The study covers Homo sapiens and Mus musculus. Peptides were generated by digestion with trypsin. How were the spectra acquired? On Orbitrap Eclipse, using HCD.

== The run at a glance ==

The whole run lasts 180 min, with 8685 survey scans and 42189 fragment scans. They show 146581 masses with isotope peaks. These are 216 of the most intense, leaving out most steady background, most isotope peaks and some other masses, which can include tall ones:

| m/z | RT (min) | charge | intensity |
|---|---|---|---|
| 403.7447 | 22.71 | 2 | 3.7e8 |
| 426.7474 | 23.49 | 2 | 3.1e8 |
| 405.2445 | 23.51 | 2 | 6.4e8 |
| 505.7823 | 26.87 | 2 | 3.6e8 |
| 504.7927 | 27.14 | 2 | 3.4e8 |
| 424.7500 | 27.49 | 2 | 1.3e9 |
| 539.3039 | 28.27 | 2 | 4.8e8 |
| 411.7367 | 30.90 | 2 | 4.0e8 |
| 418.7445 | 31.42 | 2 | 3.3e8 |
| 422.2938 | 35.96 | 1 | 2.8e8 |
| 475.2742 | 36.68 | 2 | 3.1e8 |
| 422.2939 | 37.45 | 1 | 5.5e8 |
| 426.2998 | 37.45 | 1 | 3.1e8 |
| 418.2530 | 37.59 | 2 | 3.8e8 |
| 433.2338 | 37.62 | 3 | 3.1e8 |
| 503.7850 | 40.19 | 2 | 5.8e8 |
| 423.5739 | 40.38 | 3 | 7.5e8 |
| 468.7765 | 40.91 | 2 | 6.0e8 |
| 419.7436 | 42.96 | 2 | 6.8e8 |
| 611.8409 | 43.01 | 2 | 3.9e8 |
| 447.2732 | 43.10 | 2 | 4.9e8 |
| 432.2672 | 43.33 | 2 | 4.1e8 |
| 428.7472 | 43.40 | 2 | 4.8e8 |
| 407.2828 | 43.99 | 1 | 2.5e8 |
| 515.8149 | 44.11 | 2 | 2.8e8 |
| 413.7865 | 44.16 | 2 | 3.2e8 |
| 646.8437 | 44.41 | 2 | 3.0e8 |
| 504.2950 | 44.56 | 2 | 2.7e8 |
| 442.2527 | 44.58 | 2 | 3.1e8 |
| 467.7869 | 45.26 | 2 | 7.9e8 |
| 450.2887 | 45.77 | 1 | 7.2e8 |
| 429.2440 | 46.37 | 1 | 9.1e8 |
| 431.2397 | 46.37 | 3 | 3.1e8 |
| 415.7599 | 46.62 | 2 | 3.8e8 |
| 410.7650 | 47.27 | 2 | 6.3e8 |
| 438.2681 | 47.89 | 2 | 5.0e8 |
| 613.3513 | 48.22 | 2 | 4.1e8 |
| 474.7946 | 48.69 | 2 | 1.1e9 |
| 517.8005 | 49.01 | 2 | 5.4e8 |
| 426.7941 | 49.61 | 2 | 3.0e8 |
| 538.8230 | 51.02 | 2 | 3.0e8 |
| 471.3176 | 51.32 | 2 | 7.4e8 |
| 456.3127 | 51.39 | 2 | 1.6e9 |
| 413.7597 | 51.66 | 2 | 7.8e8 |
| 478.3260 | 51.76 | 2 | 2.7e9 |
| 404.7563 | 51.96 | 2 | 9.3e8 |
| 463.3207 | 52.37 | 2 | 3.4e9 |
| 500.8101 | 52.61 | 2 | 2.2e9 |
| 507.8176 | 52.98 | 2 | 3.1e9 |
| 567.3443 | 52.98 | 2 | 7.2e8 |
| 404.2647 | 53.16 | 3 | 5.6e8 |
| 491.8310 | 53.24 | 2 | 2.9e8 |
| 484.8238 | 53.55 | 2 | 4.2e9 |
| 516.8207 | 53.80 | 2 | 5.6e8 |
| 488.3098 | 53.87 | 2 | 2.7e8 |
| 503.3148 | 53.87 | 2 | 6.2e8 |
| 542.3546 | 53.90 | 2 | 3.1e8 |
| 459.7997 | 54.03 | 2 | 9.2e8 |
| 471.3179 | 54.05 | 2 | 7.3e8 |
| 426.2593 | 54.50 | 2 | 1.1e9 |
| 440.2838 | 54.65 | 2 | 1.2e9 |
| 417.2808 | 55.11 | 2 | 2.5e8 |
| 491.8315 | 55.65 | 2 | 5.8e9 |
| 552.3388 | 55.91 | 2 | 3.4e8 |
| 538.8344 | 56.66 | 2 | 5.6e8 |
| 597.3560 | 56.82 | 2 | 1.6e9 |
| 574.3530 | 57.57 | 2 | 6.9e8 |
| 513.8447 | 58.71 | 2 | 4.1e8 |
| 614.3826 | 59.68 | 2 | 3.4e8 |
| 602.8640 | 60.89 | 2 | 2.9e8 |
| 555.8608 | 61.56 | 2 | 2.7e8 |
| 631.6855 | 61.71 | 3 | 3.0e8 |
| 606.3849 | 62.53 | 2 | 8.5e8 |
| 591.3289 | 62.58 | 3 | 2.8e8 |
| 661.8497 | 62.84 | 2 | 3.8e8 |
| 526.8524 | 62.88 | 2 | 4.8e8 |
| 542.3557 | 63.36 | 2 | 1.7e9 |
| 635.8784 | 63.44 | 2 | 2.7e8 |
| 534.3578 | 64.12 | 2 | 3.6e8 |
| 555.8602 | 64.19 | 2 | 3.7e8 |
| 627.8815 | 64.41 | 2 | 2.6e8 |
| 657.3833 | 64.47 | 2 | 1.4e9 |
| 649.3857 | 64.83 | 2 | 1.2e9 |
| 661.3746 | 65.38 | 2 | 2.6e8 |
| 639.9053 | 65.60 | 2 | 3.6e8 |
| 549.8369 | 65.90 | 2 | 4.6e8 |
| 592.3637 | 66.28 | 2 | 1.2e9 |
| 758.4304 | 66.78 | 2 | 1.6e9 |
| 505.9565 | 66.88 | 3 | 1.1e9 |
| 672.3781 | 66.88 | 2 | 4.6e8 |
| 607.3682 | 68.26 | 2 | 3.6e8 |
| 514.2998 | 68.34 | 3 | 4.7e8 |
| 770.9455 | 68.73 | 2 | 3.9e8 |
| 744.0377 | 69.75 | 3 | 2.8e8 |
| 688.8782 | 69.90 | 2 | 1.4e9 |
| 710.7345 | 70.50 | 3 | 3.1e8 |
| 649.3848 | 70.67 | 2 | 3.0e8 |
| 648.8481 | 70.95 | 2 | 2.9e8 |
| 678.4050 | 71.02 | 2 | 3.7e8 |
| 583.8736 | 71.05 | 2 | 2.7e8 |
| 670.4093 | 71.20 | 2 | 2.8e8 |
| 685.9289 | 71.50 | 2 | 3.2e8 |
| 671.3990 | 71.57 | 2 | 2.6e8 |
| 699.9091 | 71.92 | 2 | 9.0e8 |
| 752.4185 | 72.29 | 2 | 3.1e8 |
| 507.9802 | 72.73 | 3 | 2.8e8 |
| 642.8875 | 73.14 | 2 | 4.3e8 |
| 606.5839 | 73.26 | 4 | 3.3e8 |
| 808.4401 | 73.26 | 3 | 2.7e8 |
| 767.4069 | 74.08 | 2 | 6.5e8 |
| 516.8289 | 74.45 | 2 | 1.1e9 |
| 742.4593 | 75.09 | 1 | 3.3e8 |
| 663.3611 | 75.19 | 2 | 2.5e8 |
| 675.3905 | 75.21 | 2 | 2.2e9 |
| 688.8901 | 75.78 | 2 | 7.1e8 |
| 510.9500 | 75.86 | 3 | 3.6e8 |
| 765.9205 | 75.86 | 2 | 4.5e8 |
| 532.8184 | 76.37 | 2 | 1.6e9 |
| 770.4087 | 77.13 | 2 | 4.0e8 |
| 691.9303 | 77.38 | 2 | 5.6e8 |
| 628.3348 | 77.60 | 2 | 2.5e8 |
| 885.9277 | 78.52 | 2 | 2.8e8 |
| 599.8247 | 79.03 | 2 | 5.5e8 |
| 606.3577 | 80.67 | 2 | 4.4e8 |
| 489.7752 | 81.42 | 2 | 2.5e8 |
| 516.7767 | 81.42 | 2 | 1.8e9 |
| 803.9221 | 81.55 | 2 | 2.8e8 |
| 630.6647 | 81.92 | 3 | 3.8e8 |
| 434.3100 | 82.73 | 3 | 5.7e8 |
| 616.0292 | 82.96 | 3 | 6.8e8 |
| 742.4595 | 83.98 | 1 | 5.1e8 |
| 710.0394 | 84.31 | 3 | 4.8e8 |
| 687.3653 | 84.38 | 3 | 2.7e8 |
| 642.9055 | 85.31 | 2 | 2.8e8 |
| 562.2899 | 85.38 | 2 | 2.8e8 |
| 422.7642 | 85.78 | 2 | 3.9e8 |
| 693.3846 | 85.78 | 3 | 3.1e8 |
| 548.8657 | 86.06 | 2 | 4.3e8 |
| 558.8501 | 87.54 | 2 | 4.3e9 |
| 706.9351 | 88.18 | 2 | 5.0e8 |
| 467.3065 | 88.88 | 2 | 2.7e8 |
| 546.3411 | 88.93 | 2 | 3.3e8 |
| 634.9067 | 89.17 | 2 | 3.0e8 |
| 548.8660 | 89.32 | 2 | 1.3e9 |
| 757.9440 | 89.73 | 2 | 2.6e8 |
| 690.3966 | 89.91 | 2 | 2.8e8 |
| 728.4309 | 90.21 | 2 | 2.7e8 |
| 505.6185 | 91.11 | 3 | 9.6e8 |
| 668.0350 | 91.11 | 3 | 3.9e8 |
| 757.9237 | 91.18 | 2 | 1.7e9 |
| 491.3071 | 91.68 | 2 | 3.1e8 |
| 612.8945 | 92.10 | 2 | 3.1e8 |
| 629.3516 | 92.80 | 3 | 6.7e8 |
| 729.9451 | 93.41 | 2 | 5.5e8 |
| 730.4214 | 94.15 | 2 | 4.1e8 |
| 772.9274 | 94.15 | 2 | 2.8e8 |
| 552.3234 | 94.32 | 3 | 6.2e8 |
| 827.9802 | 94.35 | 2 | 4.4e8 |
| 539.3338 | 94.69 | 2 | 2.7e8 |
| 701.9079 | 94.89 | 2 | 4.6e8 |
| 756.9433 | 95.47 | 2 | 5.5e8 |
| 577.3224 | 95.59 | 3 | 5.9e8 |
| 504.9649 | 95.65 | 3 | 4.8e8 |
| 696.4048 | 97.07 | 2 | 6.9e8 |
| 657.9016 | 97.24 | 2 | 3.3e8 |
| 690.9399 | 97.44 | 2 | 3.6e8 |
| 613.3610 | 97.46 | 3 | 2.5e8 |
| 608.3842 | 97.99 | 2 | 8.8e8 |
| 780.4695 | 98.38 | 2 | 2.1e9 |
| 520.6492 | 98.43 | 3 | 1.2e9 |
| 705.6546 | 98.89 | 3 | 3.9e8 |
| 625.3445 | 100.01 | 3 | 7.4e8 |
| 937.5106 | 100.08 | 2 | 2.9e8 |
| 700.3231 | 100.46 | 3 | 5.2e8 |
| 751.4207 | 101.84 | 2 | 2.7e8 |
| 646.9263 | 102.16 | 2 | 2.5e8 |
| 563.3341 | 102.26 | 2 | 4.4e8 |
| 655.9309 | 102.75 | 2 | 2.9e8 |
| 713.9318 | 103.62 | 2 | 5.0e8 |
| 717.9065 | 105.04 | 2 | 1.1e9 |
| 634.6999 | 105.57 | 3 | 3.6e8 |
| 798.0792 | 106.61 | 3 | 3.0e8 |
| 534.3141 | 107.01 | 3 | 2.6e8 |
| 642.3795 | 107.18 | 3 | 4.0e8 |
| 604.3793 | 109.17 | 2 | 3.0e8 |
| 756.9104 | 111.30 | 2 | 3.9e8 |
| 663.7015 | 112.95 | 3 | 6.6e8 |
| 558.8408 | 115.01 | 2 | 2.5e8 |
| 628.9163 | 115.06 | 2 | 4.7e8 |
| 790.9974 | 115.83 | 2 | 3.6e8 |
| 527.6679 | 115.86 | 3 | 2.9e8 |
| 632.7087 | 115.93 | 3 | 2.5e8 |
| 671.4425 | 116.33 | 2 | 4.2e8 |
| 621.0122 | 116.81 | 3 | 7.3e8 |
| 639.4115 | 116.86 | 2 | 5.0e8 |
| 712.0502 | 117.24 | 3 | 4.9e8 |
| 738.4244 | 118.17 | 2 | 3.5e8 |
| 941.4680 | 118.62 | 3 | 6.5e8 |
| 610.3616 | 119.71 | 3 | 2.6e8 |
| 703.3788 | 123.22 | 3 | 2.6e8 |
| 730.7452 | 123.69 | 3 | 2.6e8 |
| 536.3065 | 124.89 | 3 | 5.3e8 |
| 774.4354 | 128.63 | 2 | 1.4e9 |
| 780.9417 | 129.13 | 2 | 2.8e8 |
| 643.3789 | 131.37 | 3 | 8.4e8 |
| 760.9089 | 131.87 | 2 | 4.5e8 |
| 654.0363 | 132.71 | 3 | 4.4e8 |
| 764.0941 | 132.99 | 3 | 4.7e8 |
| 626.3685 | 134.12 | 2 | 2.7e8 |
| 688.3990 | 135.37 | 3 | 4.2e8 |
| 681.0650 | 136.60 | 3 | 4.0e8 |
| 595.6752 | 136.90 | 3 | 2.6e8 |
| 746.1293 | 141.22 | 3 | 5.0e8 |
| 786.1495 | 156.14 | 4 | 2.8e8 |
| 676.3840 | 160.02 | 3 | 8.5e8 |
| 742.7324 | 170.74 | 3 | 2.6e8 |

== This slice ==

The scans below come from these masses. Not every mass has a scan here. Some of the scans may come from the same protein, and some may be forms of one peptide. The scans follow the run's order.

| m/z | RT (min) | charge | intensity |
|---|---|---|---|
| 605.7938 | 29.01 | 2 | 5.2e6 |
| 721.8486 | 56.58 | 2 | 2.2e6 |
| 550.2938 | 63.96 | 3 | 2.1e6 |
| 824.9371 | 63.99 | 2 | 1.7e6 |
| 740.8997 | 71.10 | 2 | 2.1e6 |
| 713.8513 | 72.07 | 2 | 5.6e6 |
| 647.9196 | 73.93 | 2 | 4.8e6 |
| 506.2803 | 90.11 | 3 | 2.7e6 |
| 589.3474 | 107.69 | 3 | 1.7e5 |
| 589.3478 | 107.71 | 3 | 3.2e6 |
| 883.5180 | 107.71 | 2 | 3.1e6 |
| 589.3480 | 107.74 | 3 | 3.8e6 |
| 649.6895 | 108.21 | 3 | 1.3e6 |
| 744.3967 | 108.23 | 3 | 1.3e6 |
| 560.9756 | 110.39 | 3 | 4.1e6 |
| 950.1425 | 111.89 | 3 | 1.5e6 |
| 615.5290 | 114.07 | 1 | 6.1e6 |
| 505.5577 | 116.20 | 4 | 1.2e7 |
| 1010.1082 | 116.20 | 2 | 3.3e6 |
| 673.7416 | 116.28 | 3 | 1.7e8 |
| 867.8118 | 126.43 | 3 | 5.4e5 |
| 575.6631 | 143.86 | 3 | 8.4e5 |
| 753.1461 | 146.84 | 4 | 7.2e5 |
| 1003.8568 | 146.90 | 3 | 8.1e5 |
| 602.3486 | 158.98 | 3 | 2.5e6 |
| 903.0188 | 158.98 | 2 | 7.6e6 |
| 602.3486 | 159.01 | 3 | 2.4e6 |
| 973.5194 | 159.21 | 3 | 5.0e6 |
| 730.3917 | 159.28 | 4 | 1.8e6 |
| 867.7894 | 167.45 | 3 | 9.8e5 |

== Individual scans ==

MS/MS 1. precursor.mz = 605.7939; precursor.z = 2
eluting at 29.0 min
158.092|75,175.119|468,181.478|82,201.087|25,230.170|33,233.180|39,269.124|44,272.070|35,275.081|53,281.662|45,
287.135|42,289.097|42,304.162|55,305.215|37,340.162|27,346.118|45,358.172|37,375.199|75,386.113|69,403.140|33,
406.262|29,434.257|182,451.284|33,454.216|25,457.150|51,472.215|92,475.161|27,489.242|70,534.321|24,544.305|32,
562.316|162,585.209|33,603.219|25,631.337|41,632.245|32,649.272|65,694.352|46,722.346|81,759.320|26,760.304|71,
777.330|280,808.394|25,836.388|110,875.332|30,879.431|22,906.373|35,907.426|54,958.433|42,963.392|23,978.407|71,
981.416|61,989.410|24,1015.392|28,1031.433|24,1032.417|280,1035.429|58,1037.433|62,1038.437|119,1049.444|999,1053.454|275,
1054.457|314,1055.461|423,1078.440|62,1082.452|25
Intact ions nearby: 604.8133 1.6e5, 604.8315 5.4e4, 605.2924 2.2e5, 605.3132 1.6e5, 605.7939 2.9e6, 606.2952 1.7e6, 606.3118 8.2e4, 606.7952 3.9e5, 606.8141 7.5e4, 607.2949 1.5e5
Potential peptides:
* (+304.21)-EQC(+57.02)NAER, 99%
Assignments: y1-NH3 at 158.092, y1 at 175.119, y2-NH3 at 287.135, y2 at 304.162, intact tag at 305.215, C(+57.02)NA internal at 346.118, y3-NH3 at 358.172, y3 at 375.199, QC(+57.02)N internal at 403.140, a1 at 406.262, b1 at 434.257, y4-NH3 at 472.215, C(+57.02)NAE internal at 475.161, y4 at 489.242, a2 at 534.321, b2-H2O at 544.305, b2 at 562.316, y5-NH3 at 632.245, y5 at 649.272, a3 at 694.352, b3 at 722.346, y6-H2O at 759.320, y6-NH3 at 760.304, y6 at 777.330, a4 at 808.394, b4 at 836.388, a5 at 879.431, b5 at 907.426

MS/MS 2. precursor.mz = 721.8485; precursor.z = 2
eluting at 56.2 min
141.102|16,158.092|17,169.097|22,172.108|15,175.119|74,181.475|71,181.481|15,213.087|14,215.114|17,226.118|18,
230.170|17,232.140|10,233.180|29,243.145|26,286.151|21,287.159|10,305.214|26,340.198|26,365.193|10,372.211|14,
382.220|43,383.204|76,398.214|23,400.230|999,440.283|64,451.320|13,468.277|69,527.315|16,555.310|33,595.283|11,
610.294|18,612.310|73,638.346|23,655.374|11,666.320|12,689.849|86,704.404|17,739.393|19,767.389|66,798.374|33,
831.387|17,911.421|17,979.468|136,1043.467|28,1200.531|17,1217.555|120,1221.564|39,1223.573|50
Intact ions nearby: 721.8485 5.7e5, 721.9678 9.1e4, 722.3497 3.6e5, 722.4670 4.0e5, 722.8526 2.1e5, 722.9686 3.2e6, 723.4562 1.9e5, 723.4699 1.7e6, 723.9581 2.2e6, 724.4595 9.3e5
Potential peptides:
* (+304.21)-YSM(+15.99)EPDPAGR, 99%
Assignments: PA-CO internal at 141.102, y1-NH3 at 158.092, PA internal at 169.097, y1 at 175.119, PD internal at 213.087, y2-NH3 at 215.114, PAG internal at 226.118, y2 at 232.140, y3-NH3 at 286.151, intact tag at 305.214, y4-H2O at 382.220, y4-NH3 at 383.204, y4 at 400.230, a1 at 440.283, b1 at 468.277, a2 at 527.315, b2 at 555.310, y6-NH3 at 595.283, y6 at 612.310, b3-CH4SO at 638.346, precursor-CH4SO++ at 689.849, b4-CH4SO at 767.389, b4 at 831.387, y9-CH4SO at 911.421, b6-CH4SO at 979.468, b6 at 1043.467

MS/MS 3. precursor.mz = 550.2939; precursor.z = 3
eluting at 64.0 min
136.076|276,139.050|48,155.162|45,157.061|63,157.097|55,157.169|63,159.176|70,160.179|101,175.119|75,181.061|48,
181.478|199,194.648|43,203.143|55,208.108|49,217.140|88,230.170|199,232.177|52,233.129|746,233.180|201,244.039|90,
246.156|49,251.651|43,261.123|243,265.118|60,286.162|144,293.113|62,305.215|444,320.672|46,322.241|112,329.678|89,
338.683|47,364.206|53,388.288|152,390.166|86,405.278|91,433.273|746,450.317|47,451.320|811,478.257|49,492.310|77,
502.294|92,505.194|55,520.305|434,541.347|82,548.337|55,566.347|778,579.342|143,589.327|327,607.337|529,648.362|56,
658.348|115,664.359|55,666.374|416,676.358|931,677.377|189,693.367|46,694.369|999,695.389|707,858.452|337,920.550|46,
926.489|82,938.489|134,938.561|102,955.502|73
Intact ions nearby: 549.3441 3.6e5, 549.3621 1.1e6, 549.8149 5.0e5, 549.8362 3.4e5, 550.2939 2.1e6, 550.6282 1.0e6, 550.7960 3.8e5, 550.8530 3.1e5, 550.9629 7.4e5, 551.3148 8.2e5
Potential peptides:
* (+304.21)-QSSSPYEDK(+304.21), 99%
Assignments: immonium Y at 136.076, PY-CO internal at 233.129, PY internal at 261.123, YE-CO internal at 265.118, YE internal at 293.113, intact tag at 305.215, PYE internal at 390.166, a1 at 405.278, b1 at 433.273, y1 at 451.320, y5++ at 478.257, a2 at 492.310, b2-H2O at 502.294, PYED internal at 505.194, b2 at 520.305, y2-H2O at 548.337, y2 at 566.347, a3 at 579.342, b3-H2O at 589.327, b3 at 607.337, a4 at 666.374, b4-H2O at 676.358, y3-H2O at 677.377, b4 at 694.369, y3 at 695.389, y4 at 858.452, y5 at 955.502

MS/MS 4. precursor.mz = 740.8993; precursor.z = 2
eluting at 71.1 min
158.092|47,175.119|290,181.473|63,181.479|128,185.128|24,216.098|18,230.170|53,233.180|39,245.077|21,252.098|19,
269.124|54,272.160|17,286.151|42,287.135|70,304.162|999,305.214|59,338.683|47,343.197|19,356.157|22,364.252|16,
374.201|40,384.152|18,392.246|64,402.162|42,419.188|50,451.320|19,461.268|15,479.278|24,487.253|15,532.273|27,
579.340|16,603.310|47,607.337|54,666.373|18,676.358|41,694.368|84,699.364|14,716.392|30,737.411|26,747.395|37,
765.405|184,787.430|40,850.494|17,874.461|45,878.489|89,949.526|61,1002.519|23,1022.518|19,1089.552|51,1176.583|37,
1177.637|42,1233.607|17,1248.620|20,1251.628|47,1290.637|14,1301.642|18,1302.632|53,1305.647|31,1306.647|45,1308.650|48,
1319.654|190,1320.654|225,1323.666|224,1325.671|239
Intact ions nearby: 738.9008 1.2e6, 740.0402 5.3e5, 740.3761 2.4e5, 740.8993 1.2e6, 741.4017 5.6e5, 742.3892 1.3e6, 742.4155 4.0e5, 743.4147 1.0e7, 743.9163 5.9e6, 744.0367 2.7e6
Potential peptides: unidentified

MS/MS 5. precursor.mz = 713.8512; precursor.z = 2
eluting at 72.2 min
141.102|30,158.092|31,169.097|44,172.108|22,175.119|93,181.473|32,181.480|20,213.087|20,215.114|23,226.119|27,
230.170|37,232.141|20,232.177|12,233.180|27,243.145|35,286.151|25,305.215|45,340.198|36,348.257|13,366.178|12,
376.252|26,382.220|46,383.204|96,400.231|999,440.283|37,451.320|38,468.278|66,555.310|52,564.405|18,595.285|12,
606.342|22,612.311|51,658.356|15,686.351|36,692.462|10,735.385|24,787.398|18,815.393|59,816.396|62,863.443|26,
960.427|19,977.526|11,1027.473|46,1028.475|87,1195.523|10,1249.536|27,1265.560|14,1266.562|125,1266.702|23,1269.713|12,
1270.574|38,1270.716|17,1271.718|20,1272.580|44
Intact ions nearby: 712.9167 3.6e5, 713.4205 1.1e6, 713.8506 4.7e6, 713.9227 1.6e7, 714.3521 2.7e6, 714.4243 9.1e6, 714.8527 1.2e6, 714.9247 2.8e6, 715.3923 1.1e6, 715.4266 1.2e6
Compared with scan 2, this peptide measures about 15.99 Da lighter. The peaks in common include scan 2's b1, b2, y1, y2, y4 and y6. Shifted by that mass: scan 2's b4 to 815.393, b6 to 1027.473.
Potential peptides:
* (+304.21)-YSMEPDPAGR, 99%
Assignments: PA-CO internal at 141.102, y1-NH3 at 158.092, PA internal at 169.097, y1 at 175.119, PD internal at 213.087, y2-NH3 at 215.114, PAG internal at 226.119, y2 at 232.141, y3-NH3 at 286.151, intact tag at 305.215, y4-H2O at 382.220, y4-NH3 at 383.204, y4 at 400.231, a1 at 440.283, b1 at 468.278, b2 at 555.310, y6-NH3 at 595.285, y6 at 612.311, a3 at 658.356, b3 at 686.351, a4 at 787.398, b4 at 815.393, b4 iso1 at 816.396, b6 at 1027.473
Likely also present: (+304.21)-ATEEQLK(+304.21), charge 2, m/z 713.92; its peaks: y1 at 451.320, y2 at 564.405, b3 at 606.342, y3 at 692.462, b4 at 735.385, b5 at 863.443

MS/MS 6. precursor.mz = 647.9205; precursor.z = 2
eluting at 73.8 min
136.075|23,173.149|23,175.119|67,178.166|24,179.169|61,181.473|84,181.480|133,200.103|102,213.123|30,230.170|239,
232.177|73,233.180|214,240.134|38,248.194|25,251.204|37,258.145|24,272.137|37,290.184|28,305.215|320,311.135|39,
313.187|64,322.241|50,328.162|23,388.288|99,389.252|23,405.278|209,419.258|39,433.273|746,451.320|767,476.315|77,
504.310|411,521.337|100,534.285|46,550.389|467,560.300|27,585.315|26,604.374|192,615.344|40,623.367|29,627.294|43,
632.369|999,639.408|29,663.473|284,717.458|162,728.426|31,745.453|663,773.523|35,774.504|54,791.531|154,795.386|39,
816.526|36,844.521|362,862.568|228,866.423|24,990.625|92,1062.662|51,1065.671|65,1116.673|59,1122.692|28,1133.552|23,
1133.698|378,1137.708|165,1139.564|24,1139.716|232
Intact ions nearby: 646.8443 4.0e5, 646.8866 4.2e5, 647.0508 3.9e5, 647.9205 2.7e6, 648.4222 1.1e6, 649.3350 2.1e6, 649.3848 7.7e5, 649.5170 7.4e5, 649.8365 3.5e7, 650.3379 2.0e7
Potential peptides: unidentified

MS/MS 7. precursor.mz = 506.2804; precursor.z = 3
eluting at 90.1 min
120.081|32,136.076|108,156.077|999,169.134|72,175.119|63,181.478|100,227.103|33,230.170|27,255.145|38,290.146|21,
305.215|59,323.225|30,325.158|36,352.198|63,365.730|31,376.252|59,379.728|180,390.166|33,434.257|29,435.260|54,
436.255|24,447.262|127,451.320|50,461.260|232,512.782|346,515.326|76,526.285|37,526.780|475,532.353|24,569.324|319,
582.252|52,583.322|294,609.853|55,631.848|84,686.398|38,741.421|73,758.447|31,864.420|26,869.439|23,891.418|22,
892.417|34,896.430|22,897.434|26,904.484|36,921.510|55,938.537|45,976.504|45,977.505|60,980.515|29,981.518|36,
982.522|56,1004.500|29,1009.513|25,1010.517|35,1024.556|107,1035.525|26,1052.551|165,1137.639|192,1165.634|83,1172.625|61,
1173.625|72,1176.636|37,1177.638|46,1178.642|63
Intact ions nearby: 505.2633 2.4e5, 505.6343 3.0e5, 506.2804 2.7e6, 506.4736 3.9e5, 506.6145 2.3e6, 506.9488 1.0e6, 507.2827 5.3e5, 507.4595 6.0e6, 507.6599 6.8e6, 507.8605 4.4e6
Potential peptides:
* (+304.21)-ARPEYMLPVH, 99%
Assignments: immonium Y at 136.076, y1 at 156.077, PE internal at 227.103, y2 at 255.145, intact tag at 305.215, y3 at 352.198, b1 at 376.252, b4++ at 379.728, PEY internal at 390.166, b5++ at 461.260, b2-NH3 at 515.326, b6++ at 526.780, b2 at 532.353, b7++ at 583.322, b8++ at 631.848, b4-NH3 at 741.421, b4 at 758.447, b5-NH3 at 904.484, b5 at 921.510, a6 at 1024.556, b6-NH3 at 1035.525, b6 at 1052.551, a7 at 1137.639, b7 at 1165.634

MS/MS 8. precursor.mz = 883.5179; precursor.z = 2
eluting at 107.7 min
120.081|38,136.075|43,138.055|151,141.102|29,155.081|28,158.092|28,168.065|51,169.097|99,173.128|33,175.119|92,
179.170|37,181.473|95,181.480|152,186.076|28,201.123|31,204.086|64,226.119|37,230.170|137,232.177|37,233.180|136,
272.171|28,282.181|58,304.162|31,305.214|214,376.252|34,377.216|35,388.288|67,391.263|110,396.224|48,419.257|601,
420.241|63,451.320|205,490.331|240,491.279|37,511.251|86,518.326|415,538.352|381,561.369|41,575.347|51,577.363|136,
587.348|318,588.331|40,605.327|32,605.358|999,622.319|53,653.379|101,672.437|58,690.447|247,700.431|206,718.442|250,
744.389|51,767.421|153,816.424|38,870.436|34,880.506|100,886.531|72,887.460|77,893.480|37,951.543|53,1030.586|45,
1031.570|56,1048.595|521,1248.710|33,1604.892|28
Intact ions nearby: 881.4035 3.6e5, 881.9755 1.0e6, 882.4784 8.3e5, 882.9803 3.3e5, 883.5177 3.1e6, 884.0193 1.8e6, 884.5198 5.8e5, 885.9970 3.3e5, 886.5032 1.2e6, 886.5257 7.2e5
Potential peptides:
* (+304.21)-NVSIPALNDSK(+304.21), 99%
Assignments: PA-CO internal at 141.102, PA internal at 169.097, SI-CO internal at 173.128, SI internal at 201.123, IPA internal at 282.181, intact tag at 305.214, a1 at 391.263, PALN internal at 396.224, b1 at 419.257, y1 at 451.320, a2 at 490.331, PALND internal at 511.251, b2 at 518.326, y2 at 538.352, a3 at 577.363, b3-H2O at 587.348, b3-NH3 at 588.331, b3 at 605.358, y3 at 653.379, a4 at 690.447, b4-H2O at 700.431, b4 at 718.442, y4 at 767.421, y5 at 880.506, b6 at 886.531, y6 at 951.543, y7-H2O at 1030.586, y7-NH3 at 1031.570, y7 at 1048.595, y9 at 1248.710

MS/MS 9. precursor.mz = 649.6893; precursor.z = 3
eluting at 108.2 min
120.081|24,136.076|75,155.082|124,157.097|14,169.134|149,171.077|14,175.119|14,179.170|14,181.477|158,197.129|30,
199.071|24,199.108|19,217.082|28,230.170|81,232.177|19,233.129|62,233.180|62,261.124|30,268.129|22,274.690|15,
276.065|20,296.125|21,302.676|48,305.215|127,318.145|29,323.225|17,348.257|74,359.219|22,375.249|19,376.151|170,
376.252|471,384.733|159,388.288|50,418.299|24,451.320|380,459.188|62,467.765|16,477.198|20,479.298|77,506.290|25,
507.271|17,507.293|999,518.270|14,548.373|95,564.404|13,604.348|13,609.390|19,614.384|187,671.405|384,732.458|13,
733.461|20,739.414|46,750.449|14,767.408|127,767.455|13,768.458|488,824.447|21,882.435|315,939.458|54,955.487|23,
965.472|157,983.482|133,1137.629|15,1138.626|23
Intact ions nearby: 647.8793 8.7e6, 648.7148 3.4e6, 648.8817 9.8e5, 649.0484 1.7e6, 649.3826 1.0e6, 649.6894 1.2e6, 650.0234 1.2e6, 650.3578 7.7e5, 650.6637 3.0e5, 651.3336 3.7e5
Potential peptides:
* (+304.21)-AMPYDTPVPGYK(+304.21), 99%
Assignments: immonium Y at 136.076, PG internal at 155.082, PV-CO internal at 169.134, PV internal at 197.129, DT-H2O internal at 199.071, TP internal at 199.108, DT internal at 217.082, PY-CO internal at 233.129, PY internal at 261.124, intact tag at 305.215, PGY internal at 318.145, a1 at 348.257, PYD internal at 376.151, b1 at 376.252, y4++ at 384.733, y1 at 451.320, PYDT internal at 477.198, a2 at 479.298, b2 at 507.293, b3 at 604.348, y2 at 614.384, y3 at 671.405, a4 at 739.414, y4-H2O at 750.449, b4 at 767.408, y4 at 768.458, b5 at 882.435, a6 at 955.487, b6-H2O at 965.472, b6 at 983.482

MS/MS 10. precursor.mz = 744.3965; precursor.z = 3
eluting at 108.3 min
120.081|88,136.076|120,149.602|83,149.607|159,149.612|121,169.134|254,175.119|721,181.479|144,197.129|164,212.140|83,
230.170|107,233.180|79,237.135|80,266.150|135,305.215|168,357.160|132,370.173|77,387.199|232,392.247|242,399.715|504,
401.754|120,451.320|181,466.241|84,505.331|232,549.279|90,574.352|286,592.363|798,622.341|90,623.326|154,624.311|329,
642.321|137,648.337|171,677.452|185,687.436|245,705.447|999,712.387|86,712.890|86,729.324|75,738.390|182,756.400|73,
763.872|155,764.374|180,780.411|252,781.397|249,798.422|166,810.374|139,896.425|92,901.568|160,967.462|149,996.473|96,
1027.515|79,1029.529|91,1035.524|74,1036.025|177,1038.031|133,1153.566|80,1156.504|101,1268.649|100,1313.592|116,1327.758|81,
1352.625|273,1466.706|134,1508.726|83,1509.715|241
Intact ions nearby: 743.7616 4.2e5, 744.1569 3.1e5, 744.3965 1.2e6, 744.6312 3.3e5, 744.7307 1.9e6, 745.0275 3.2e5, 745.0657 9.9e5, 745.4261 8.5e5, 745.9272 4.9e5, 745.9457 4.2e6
Potential peptides:
* (+304.21)-SLSLPVC(+57.02)SVADSAPRPDR, 90%
Assignments: PV-CO internal at 169.134, y1 at 175.119, PV internal at 197.129, intact tag at 305.215, PVC(+57.02) internal at 357.160, y3-NH3 at 370.173, y3 at 387.199, b1 at 392.247, y7++ at 399.715, PRPD internal at 466.241, b2 at 505.331, b3-H2O at 574.352, b3 at 592.363, y5-H2O at 622.341, y5-NH3 at 623.326, a4 at 677.452, b4-H2O at 687.436, b4 at 705.447, precursor-H2O+++ at 738.390, y14++ at 763.872, y14++ iso1 at 764.374, y7-H2O at 780.411, y7-NH3 at 781.397, y7 at 798.422, y8-NH3 at 896.425, b6 at 901.568, y9-NH3 at 967.462, y11-NH3 at 1153.566, y12-NH3 at 1313.592, y14-H2O at 1508.726, y14-NH3 at 1509.715

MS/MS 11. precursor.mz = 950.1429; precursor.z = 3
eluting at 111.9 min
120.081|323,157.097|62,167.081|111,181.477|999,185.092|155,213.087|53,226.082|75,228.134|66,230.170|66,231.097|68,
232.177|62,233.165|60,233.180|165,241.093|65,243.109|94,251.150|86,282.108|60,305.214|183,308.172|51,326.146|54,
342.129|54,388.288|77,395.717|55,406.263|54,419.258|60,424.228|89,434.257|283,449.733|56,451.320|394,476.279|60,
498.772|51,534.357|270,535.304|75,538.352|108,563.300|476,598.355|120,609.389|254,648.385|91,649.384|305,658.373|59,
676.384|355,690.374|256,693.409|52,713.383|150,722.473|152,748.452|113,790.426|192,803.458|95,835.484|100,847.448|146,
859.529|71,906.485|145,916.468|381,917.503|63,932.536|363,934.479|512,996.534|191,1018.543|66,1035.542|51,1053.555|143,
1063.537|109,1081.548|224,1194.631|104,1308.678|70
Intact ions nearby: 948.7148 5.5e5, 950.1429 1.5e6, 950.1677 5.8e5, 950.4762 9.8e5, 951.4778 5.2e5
Potential peptides:
* (+304.21)-EELNGSFLNQTEADPSVDM(+15.99)K(+304.21), 99%
Assignments: immonium F at 120.081, PS-CO internal at 157.097, PS-H2O internal at 167.081, PS internal at 185.092, DP internal at 213.087, LN internal at 228.134, TE internal at 231.097, NQ internal at 243.109, intact tag at 305.214, a1 at 406.263, b1 at 434.257, y1 at 451.320, y6++ at 498.772, y2-CH4SO at 534.357, a2 at 535.304, b2 at 563.300, y2 at 598.355, a3 at 648.385, y3-CH4SO at 649.384, b3-H2O at 658.373, b3 at 676.384, y3 at 713.383, y4-CH4SO at 748.452, b4 at 790.426, y5-CH4SO at 835.484, b5 at 847.448, a6 at 906.485, b6-H2O at 916.468, y6-CH4SO at 932.536, b6 at 934.479, y6 at 996.534, a7 at 1053.555, b7-H2O at 1063.537, b7 at 1081.548, b8 at 1194.631, b9 at 1308.678

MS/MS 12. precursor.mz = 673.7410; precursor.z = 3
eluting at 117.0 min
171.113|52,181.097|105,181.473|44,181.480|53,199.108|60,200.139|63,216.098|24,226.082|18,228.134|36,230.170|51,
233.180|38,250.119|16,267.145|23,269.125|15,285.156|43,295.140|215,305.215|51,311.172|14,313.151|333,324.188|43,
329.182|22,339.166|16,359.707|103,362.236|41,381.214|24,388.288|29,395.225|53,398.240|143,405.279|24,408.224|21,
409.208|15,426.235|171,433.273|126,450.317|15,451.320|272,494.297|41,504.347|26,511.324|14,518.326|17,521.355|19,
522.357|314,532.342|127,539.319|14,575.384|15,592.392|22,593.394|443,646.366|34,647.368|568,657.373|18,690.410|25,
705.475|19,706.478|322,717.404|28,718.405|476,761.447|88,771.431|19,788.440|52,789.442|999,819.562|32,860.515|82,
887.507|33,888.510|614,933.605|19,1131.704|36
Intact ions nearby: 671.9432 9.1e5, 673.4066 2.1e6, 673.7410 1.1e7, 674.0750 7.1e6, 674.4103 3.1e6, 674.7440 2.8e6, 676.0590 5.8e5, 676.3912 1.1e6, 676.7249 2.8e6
Potential peptides:
* (+304.21)-GAVDAAVPTNIIAAK(+304.21), 99%
Assignments: AV internal at 171.113, PT-H2O internal at 181.097, PT internal at 199.108, NI-CO internal at 200.139, TN internal at 216.098, NI internal at 228.134, PTN-H2O internal at 295.140, intact tag at 305.215, TNI-H2O internal at 311.172, PTN internal at 313.151, TNI internal at 329.182, b1 at 362.236, a2 at 405.279, PTNI internal at 426.235, b2 at 433.273, y1 at 451.320, a3 at 504.347, y2 at 522.357, b3 at 532.342, PTNII internal at 539.319, y3-H2O at 575.384, y3 at 593.394, b4 at 647.368, a5 at 690.410, y4 at 706.478, b5 at 718.405, a6 at 761.447, b6-H2O at 771.431, b6 at 789.442, y5 at 819.562, a7 at 860.515, b7 at 888.510, y6 at 933.605, y8 at 1131.704

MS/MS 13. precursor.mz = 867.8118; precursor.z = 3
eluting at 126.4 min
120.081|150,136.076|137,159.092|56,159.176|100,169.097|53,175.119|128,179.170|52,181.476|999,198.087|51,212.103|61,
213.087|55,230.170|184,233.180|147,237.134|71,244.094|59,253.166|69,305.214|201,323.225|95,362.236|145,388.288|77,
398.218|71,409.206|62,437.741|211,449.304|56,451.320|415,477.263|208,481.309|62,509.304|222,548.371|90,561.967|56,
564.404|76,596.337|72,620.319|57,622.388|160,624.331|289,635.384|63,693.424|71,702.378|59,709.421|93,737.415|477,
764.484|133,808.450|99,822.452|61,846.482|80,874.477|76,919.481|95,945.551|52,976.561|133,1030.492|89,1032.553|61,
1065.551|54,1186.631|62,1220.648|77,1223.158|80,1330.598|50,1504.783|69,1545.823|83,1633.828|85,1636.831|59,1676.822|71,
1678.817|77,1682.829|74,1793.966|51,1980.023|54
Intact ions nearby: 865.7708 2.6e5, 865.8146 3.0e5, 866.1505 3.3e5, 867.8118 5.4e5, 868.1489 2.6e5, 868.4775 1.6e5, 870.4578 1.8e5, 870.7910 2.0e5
Potential peptides:
* (+304.21)-GFLAN(+0.98)EQYGALRPDLAEK(+304.21), 98%
Assignments: immonium F at 120.081, immonium Y at 136.076, intact tag at 305.214, b1 at 362.236, y1 at 451.320, a2 at 481.309, b2 at 509.304, b3 at 622.388, b4 at 693.424, y4 at 764.484, b5 at 808.450, b14++ at 919.481, y6 at 976.561, b7 at 1065.551, y13 at 1793.966, y15 at 1980.023

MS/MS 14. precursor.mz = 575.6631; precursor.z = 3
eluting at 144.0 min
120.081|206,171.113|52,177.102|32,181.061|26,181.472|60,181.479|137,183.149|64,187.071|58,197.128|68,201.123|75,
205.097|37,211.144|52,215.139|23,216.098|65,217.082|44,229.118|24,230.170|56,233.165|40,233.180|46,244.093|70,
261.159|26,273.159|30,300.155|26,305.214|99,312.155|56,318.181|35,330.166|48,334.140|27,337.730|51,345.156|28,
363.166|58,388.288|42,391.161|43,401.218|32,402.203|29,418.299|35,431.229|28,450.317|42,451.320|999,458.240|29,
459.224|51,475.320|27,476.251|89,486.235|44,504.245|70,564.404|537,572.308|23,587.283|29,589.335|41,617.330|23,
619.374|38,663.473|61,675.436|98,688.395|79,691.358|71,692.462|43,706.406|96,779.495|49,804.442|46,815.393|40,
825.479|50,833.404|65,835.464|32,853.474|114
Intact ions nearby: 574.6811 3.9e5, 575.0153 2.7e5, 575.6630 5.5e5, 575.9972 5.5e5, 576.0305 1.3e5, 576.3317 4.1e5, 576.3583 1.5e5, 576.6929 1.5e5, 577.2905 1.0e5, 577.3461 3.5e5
Potential peptides:
* IGEGFLTDLSQLK(+304.21), 99%
Assignments: immonium F at 120.081, b2 at 171.113, GF-CO internal at 177.102, GE internal at 187.071, LT-H2O internal at 197.128, LS internal at 201.123, GF internal at 205.097, LT internal at 215.139, SQ internal at 216.098, TD internal at 217.082, DL internal at 229.118, FL-CO internal at 233.165, GEG internal at 244.093, FL internal at 261.159, b3 at 300.155, intact tag at 305.214, LTD-H2O internal at 312.155, GFL internal at 318.181, LTD internal at 330.166, EGF internal at 334.140, GEGF internal at 391.161, y1 at 451.320, a5 at 476.251, b5-H2O at 486.235, b5 at 504.245, y2 at 564.404, a6 at 589.335, b6 at 617.330, y3-NH3 at 675.436, y3 at 692.462, y4 at 779.495, b8-H2O at 815.393, b8 at 833.404

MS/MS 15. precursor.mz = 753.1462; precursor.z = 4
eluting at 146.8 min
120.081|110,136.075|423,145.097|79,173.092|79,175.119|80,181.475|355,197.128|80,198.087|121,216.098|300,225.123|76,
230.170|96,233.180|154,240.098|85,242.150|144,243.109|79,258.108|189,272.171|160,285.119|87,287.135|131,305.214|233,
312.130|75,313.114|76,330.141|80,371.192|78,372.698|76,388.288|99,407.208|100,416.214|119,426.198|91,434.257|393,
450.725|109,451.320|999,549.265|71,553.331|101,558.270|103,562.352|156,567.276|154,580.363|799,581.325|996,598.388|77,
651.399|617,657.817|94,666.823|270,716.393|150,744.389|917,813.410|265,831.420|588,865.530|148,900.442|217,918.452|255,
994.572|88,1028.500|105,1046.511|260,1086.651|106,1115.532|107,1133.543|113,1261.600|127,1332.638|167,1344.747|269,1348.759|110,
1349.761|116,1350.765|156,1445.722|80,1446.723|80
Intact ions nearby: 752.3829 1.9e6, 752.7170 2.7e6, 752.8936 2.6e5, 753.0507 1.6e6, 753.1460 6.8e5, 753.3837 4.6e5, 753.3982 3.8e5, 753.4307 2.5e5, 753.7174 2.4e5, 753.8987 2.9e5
Potential peptides:
* (+304.21)-EFYSSQSQALQNSLQELTAEK(+304.21), 99%
Assignments: immonium F at 120.081, immonium Y at 136.075, TA-CO internal at 145.097, TA internal at 173.092, SQ-H2O internal at 198.087, SQ internal at 216.098, QE-H2O internal at 240.098, LQ internal at 242.150, QN internal at 243.109, QE internal at 258.108, SQA internal at 287.135, intact tag at 305.214, QNS-H2O internal at 312.130, QNS internal at 330.141, LQE internal at 371.192, b1 at 434.257, y1 at 451.320, a2 at 553.331, y2-H2O at 562.352, y2 at 580.363, b2 at 581.325, y3 at 651.399, a3 at 716.393, b3 at 744.389, b4-H2O at 813.410, b4 at 831.420, y5 at 865.530, b5-H2O at 900.442, b5 at 918.452, y6 at 994.572, b6-H2O at 1028.500, b6 at 1046.511, b7-H2O at 1115.532, b7 at 1133.543, b8 at 1261.600, b9 at 1332.638, b10 at 1445.722, b10 iso1 at 1446.723

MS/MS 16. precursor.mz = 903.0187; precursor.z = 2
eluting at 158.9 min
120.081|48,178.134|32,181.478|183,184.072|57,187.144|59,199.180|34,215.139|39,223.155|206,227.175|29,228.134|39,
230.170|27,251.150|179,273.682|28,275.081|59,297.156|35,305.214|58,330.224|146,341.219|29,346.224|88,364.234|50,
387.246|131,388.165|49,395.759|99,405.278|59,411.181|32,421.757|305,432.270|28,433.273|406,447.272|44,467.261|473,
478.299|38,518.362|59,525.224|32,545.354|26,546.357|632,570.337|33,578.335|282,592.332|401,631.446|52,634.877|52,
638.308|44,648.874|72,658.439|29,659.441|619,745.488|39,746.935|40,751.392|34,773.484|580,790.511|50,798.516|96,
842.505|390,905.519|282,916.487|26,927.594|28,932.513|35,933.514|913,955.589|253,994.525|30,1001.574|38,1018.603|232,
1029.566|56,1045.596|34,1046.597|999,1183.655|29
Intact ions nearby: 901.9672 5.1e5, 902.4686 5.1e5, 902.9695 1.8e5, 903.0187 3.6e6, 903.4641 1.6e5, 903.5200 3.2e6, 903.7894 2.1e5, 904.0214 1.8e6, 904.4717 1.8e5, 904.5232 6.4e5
Potential peptides:
* (+304.21)-QLLNC(+57.02)LHIITLY, 99%
Assignments: IT-CO internal at 187.144, LL-CO internal at 199.180, IT internal at 215.139, LH-CO internal at 223.155, LL internal at 227.175, LN internal at 228.134, LH internal at 251.150, NC(+57.02) internal at 275.081, intact tag at 305.214, LLN internal at 341.219, LHI internal at 364.234, LNC(+57.02) internal at 388.165, a1 at 405.278, C(+57.02)LH internal at 411.181, b1 at 433.273, a2 at 518.362, NC(+57.02)LH internal at 525.224, b2 at 546.357, b7++ at 592.332, a3 at 631.446, b8++ at 648.874, b3 at 659.441, a4 at 745.488, b10-H2O++ at 746.935, b4 at 773.484, a5 at 905.519, b5-NH3 at 916.487, b5 at 933.514, a6 at 1018.603, b6-NH3 at 1029.566, b6 at 1046.597, b7 at 1183.655

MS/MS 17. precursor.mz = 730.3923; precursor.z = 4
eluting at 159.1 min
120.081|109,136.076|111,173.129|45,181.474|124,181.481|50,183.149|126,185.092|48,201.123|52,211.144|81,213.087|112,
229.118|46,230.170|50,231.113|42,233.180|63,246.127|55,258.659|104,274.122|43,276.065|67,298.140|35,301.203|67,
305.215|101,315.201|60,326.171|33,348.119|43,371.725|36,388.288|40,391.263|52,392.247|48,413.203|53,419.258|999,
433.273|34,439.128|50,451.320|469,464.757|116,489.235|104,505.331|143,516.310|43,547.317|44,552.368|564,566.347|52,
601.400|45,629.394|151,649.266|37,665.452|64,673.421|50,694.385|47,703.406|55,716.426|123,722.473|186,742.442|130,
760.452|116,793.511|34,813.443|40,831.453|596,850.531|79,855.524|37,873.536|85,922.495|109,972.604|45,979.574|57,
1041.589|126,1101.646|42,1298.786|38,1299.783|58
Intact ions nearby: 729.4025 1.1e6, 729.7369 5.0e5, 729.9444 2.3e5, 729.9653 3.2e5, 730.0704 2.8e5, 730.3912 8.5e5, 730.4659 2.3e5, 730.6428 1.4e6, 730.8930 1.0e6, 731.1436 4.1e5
Potential peptides:
* (+304.21)-NPLSDPLYDC(+57.02)IFTVEGAGLTK(+304.21), 99%
Assignments: immonium F at 120.081, immonium Y at 136.076, LS-CO internal at 173.129, PL-CO internal at 183.149, DP-CO internal at 185.092, LS internal at 201.123, PL internal at 211.144, DP internal at 213.087, VE internal at 229.118, C(+57.02)I-CO internal at 246.127, C(+57.02)I internal at 274.122, DC(+57.02) internal at 276.065, intact tag at 305.215, DPL internal at 326.171, a1 at 391.263, PLSD internal at 413.203, b1 at 419.258, YDC(+57.02) internal at 439.128, y1 at 451.320, DPLY internal at 489.235, b2 at 516.310, y2 at 552.368, a3 at 601.400, b3 at 629.394, PLYDC(+57.02) internal at 649.266, y3 at 665.452, b4 at 716.426, y4 at 722.473, y5 at 793.511, b5-H2O at 813.443, b5 at 831.453, y6 at 850.531, y7 at 979.574, b7 at 1041.589

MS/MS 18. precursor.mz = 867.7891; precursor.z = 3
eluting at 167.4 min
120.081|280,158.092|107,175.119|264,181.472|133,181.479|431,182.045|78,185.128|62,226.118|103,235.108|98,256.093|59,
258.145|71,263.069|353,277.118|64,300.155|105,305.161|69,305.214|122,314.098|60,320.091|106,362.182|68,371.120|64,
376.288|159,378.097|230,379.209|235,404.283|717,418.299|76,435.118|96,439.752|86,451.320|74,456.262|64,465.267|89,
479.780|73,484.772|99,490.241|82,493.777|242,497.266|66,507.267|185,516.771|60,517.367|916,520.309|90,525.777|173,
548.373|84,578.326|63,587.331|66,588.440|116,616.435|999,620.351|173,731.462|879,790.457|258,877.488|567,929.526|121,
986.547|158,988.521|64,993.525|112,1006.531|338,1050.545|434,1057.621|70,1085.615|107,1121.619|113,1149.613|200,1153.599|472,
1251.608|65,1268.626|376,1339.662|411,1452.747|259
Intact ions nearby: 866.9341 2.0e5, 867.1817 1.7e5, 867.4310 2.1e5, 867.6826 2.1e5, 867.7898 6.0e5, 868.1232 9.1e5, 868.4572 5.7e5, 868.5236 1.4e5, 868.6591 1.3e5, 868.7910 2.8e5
Potential peptides:
* (+304.21)-VLVDM(+15.99)DGVLADFESGLLQGFR, 99%
Assignments: immonium F at 120.081, y1-NH3 at 158.092, y1 at 175.119, LA internal at 185.128, SGL internal at 258.145, DM(+15.99) internal at 263.069, FE internal at 277.118, LAD internal at 300.155, y2-NH3 at 305.161, intact tag at 305.214, M(+15.99)DG internal at 320.091, y3-NH3 at 362.182, a1 at 376.288, DM(+15.99)D internal at 378.097, y3 at 379.209, b1 at 404.283, DM(+15.99)DG internal at 435.118, y4-NH3 at 490.241, y4 at 507.267, b2 at 517.367, a3 at 588.440, b3 at 616.435, y5 at 620.351, b4 at 731.462, y7 at 790.457, y8 at 877.488, b6-CH4SO at 929.526, b7-CH4SO at 986.547, y9-H2O at 988.521, b6 at 993.525, y9 at 1006.531, b7 at 1050.545, b8-CH4SO at 1085.615, a8 at 1121.619, b8 at 1149.613, y10 at 1153.599, y11-NH3 at 1251.608, y11 at 1268.626, y12 at 1339.662, y13 at 1452.747

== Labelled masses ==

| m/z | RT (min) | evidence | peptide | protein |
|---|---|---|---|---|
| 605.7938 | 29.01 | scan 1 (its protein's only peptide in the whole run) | (+304.21)-EQC(+57.02)NAER | Pik3r4 (rests on one peptide) |
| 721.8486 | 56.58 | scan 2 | (+304.21)-YSM(+15.99)EPDPAGR | Gabbr2 |
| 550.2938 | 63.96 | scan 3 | (+304.21)-QSSSPYEDK(+304.21) | Srrm2 |
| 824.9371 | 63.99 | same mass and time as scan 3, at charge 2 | (+304.21)-QSSSPYEDK(+304.21) | Srrm2 |
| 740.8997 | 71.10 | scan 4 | unassigned | - |
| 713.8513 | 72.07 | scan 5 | (+304.21)-YSMEPDPAGR | Gabbr2 |
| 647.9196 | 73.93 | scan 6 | unassigned | - |
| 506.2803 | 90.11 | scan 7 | (+304.21)-ARPEYMLPVH | Pygb |
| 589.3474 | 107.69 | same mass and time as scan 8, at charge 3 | (+304.21)-NVSIPALNDSK(+304.21) | Gabbr2 |
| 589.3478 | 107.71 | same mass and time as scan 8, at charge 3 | (+304.21)-NVSIPALNDSK(+304.21) | Gabbr2 |
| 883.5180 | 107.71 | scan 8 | (+304.21)-NVSIPALNDSK(+304.21) | Gabbr2 |
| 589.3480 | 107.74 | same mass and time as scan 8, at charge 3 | (+304.21)-NVSIPALNDSK(+304.21) | Gabbr2 |
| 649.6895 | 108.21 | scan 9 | (+304.21)-AMPYDTPVPGYK(+304.21) | Pygb |
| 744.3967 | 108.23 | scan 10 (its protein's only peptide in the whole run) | (+304.21)-SLSLPVC(+57.02)SVADSAPRPDR | Fbxl18 (rests on one peptide) |
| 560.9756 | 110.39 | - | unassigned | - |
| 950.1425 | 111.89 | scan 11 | (+304.21)-EELNGSFLNQTEADPSVDM(+15.99)K(+304.21) | Srrm2 |
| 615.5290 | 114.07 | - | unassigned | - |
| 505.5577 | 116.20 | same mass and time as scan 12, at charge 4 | (+304.21)-GAVDAAVPTNIIAAK(+304.21) | Atp6v1h |
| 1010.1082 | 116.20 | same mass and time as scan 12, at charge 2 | (+304.21)-GAVDAAVPTNIIAAK(+304.21) | Atp6v1h |
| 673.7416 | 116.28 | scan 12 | (+304.21)-GAVDAAVPTNIIAAK(+304.21) | Atp6v1h |
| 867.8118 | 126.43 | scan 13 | (+304.21)-GFLAN(+0.98)EQYGALRPDLAEK(+304.21) | Nt5c |
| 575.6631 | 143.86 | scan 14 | IGEGFLTDLSQLK(+304.21) | Pygb |
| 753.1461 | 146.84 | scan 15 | (+304.21)-EFYSSQSQALQNSLQELTAEK(+304.21) | Plekhd1 |
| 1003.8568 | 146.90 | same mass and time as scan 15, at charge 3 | (+304.21)-EFYSSQSQALQNSLQELTAEK(+304.21) | Plekhd1 |
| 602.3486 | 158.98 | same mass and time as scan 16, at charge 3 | (+304.21)-QLLNC(+57.02)LHIITLY | Pygb (or a close relative) |
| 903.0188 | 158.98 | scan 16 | (+304.21)-QLLNC(+57.02)LHIITLY | Pygb (or a close relative) |
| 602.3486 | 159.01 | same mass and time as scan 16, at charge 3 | (+304.21)-QLLNC(+57.02)LHIITLY | Pygb (or a close relative) |
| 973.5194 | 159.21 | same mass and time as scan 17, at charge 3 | (+304.21)-NPLSDPLYDC(+57.02)IFTVEGAGLTK(+304.21) | Tgm2 |
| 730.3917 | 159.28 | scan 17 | (+304.21)-NPLSDPLYDC(+57.02)IFTVEGAGLTK(+304.21) | Tgm2 |
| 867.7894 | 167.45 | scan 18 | (+304.21)-VLVDM(+15.99)DGVLADFESGLLQGFR | Nt5c |

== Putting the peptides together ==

- Scans 2, 5 and 8: 2 peptides of Gamma-aminobutyric acid type B receptor subunit 2 (Gabbr2, Q80T41). These scans cover residues 627-636 and 679-689 of its 940 residues.
- Scans 3 and 11: 2 peptides of Serine/arginine repetitive matrix protein 2 (Srrm2, Q8BTI8). These scans cover residues 330-338 and 1310-1329 of its 2703 residues.
- Scans 7, 9, 14 and 16: 4 peptides of Glycogen phosphorylase, brain form (Pygb, Q8CI94). These scans cover residues 193-202, 224-235, 508-520 and 577-588 of its 843 residues. 1 of the peptides could also come from a close relative.
- Scans 13 and 18: 2 peptides of 5'(3')-deoxyribonucleotidase, cytosolic type (Nt5c, Q9JM14). These scans cover residues 9-29 and 45-62 of its 200 residues.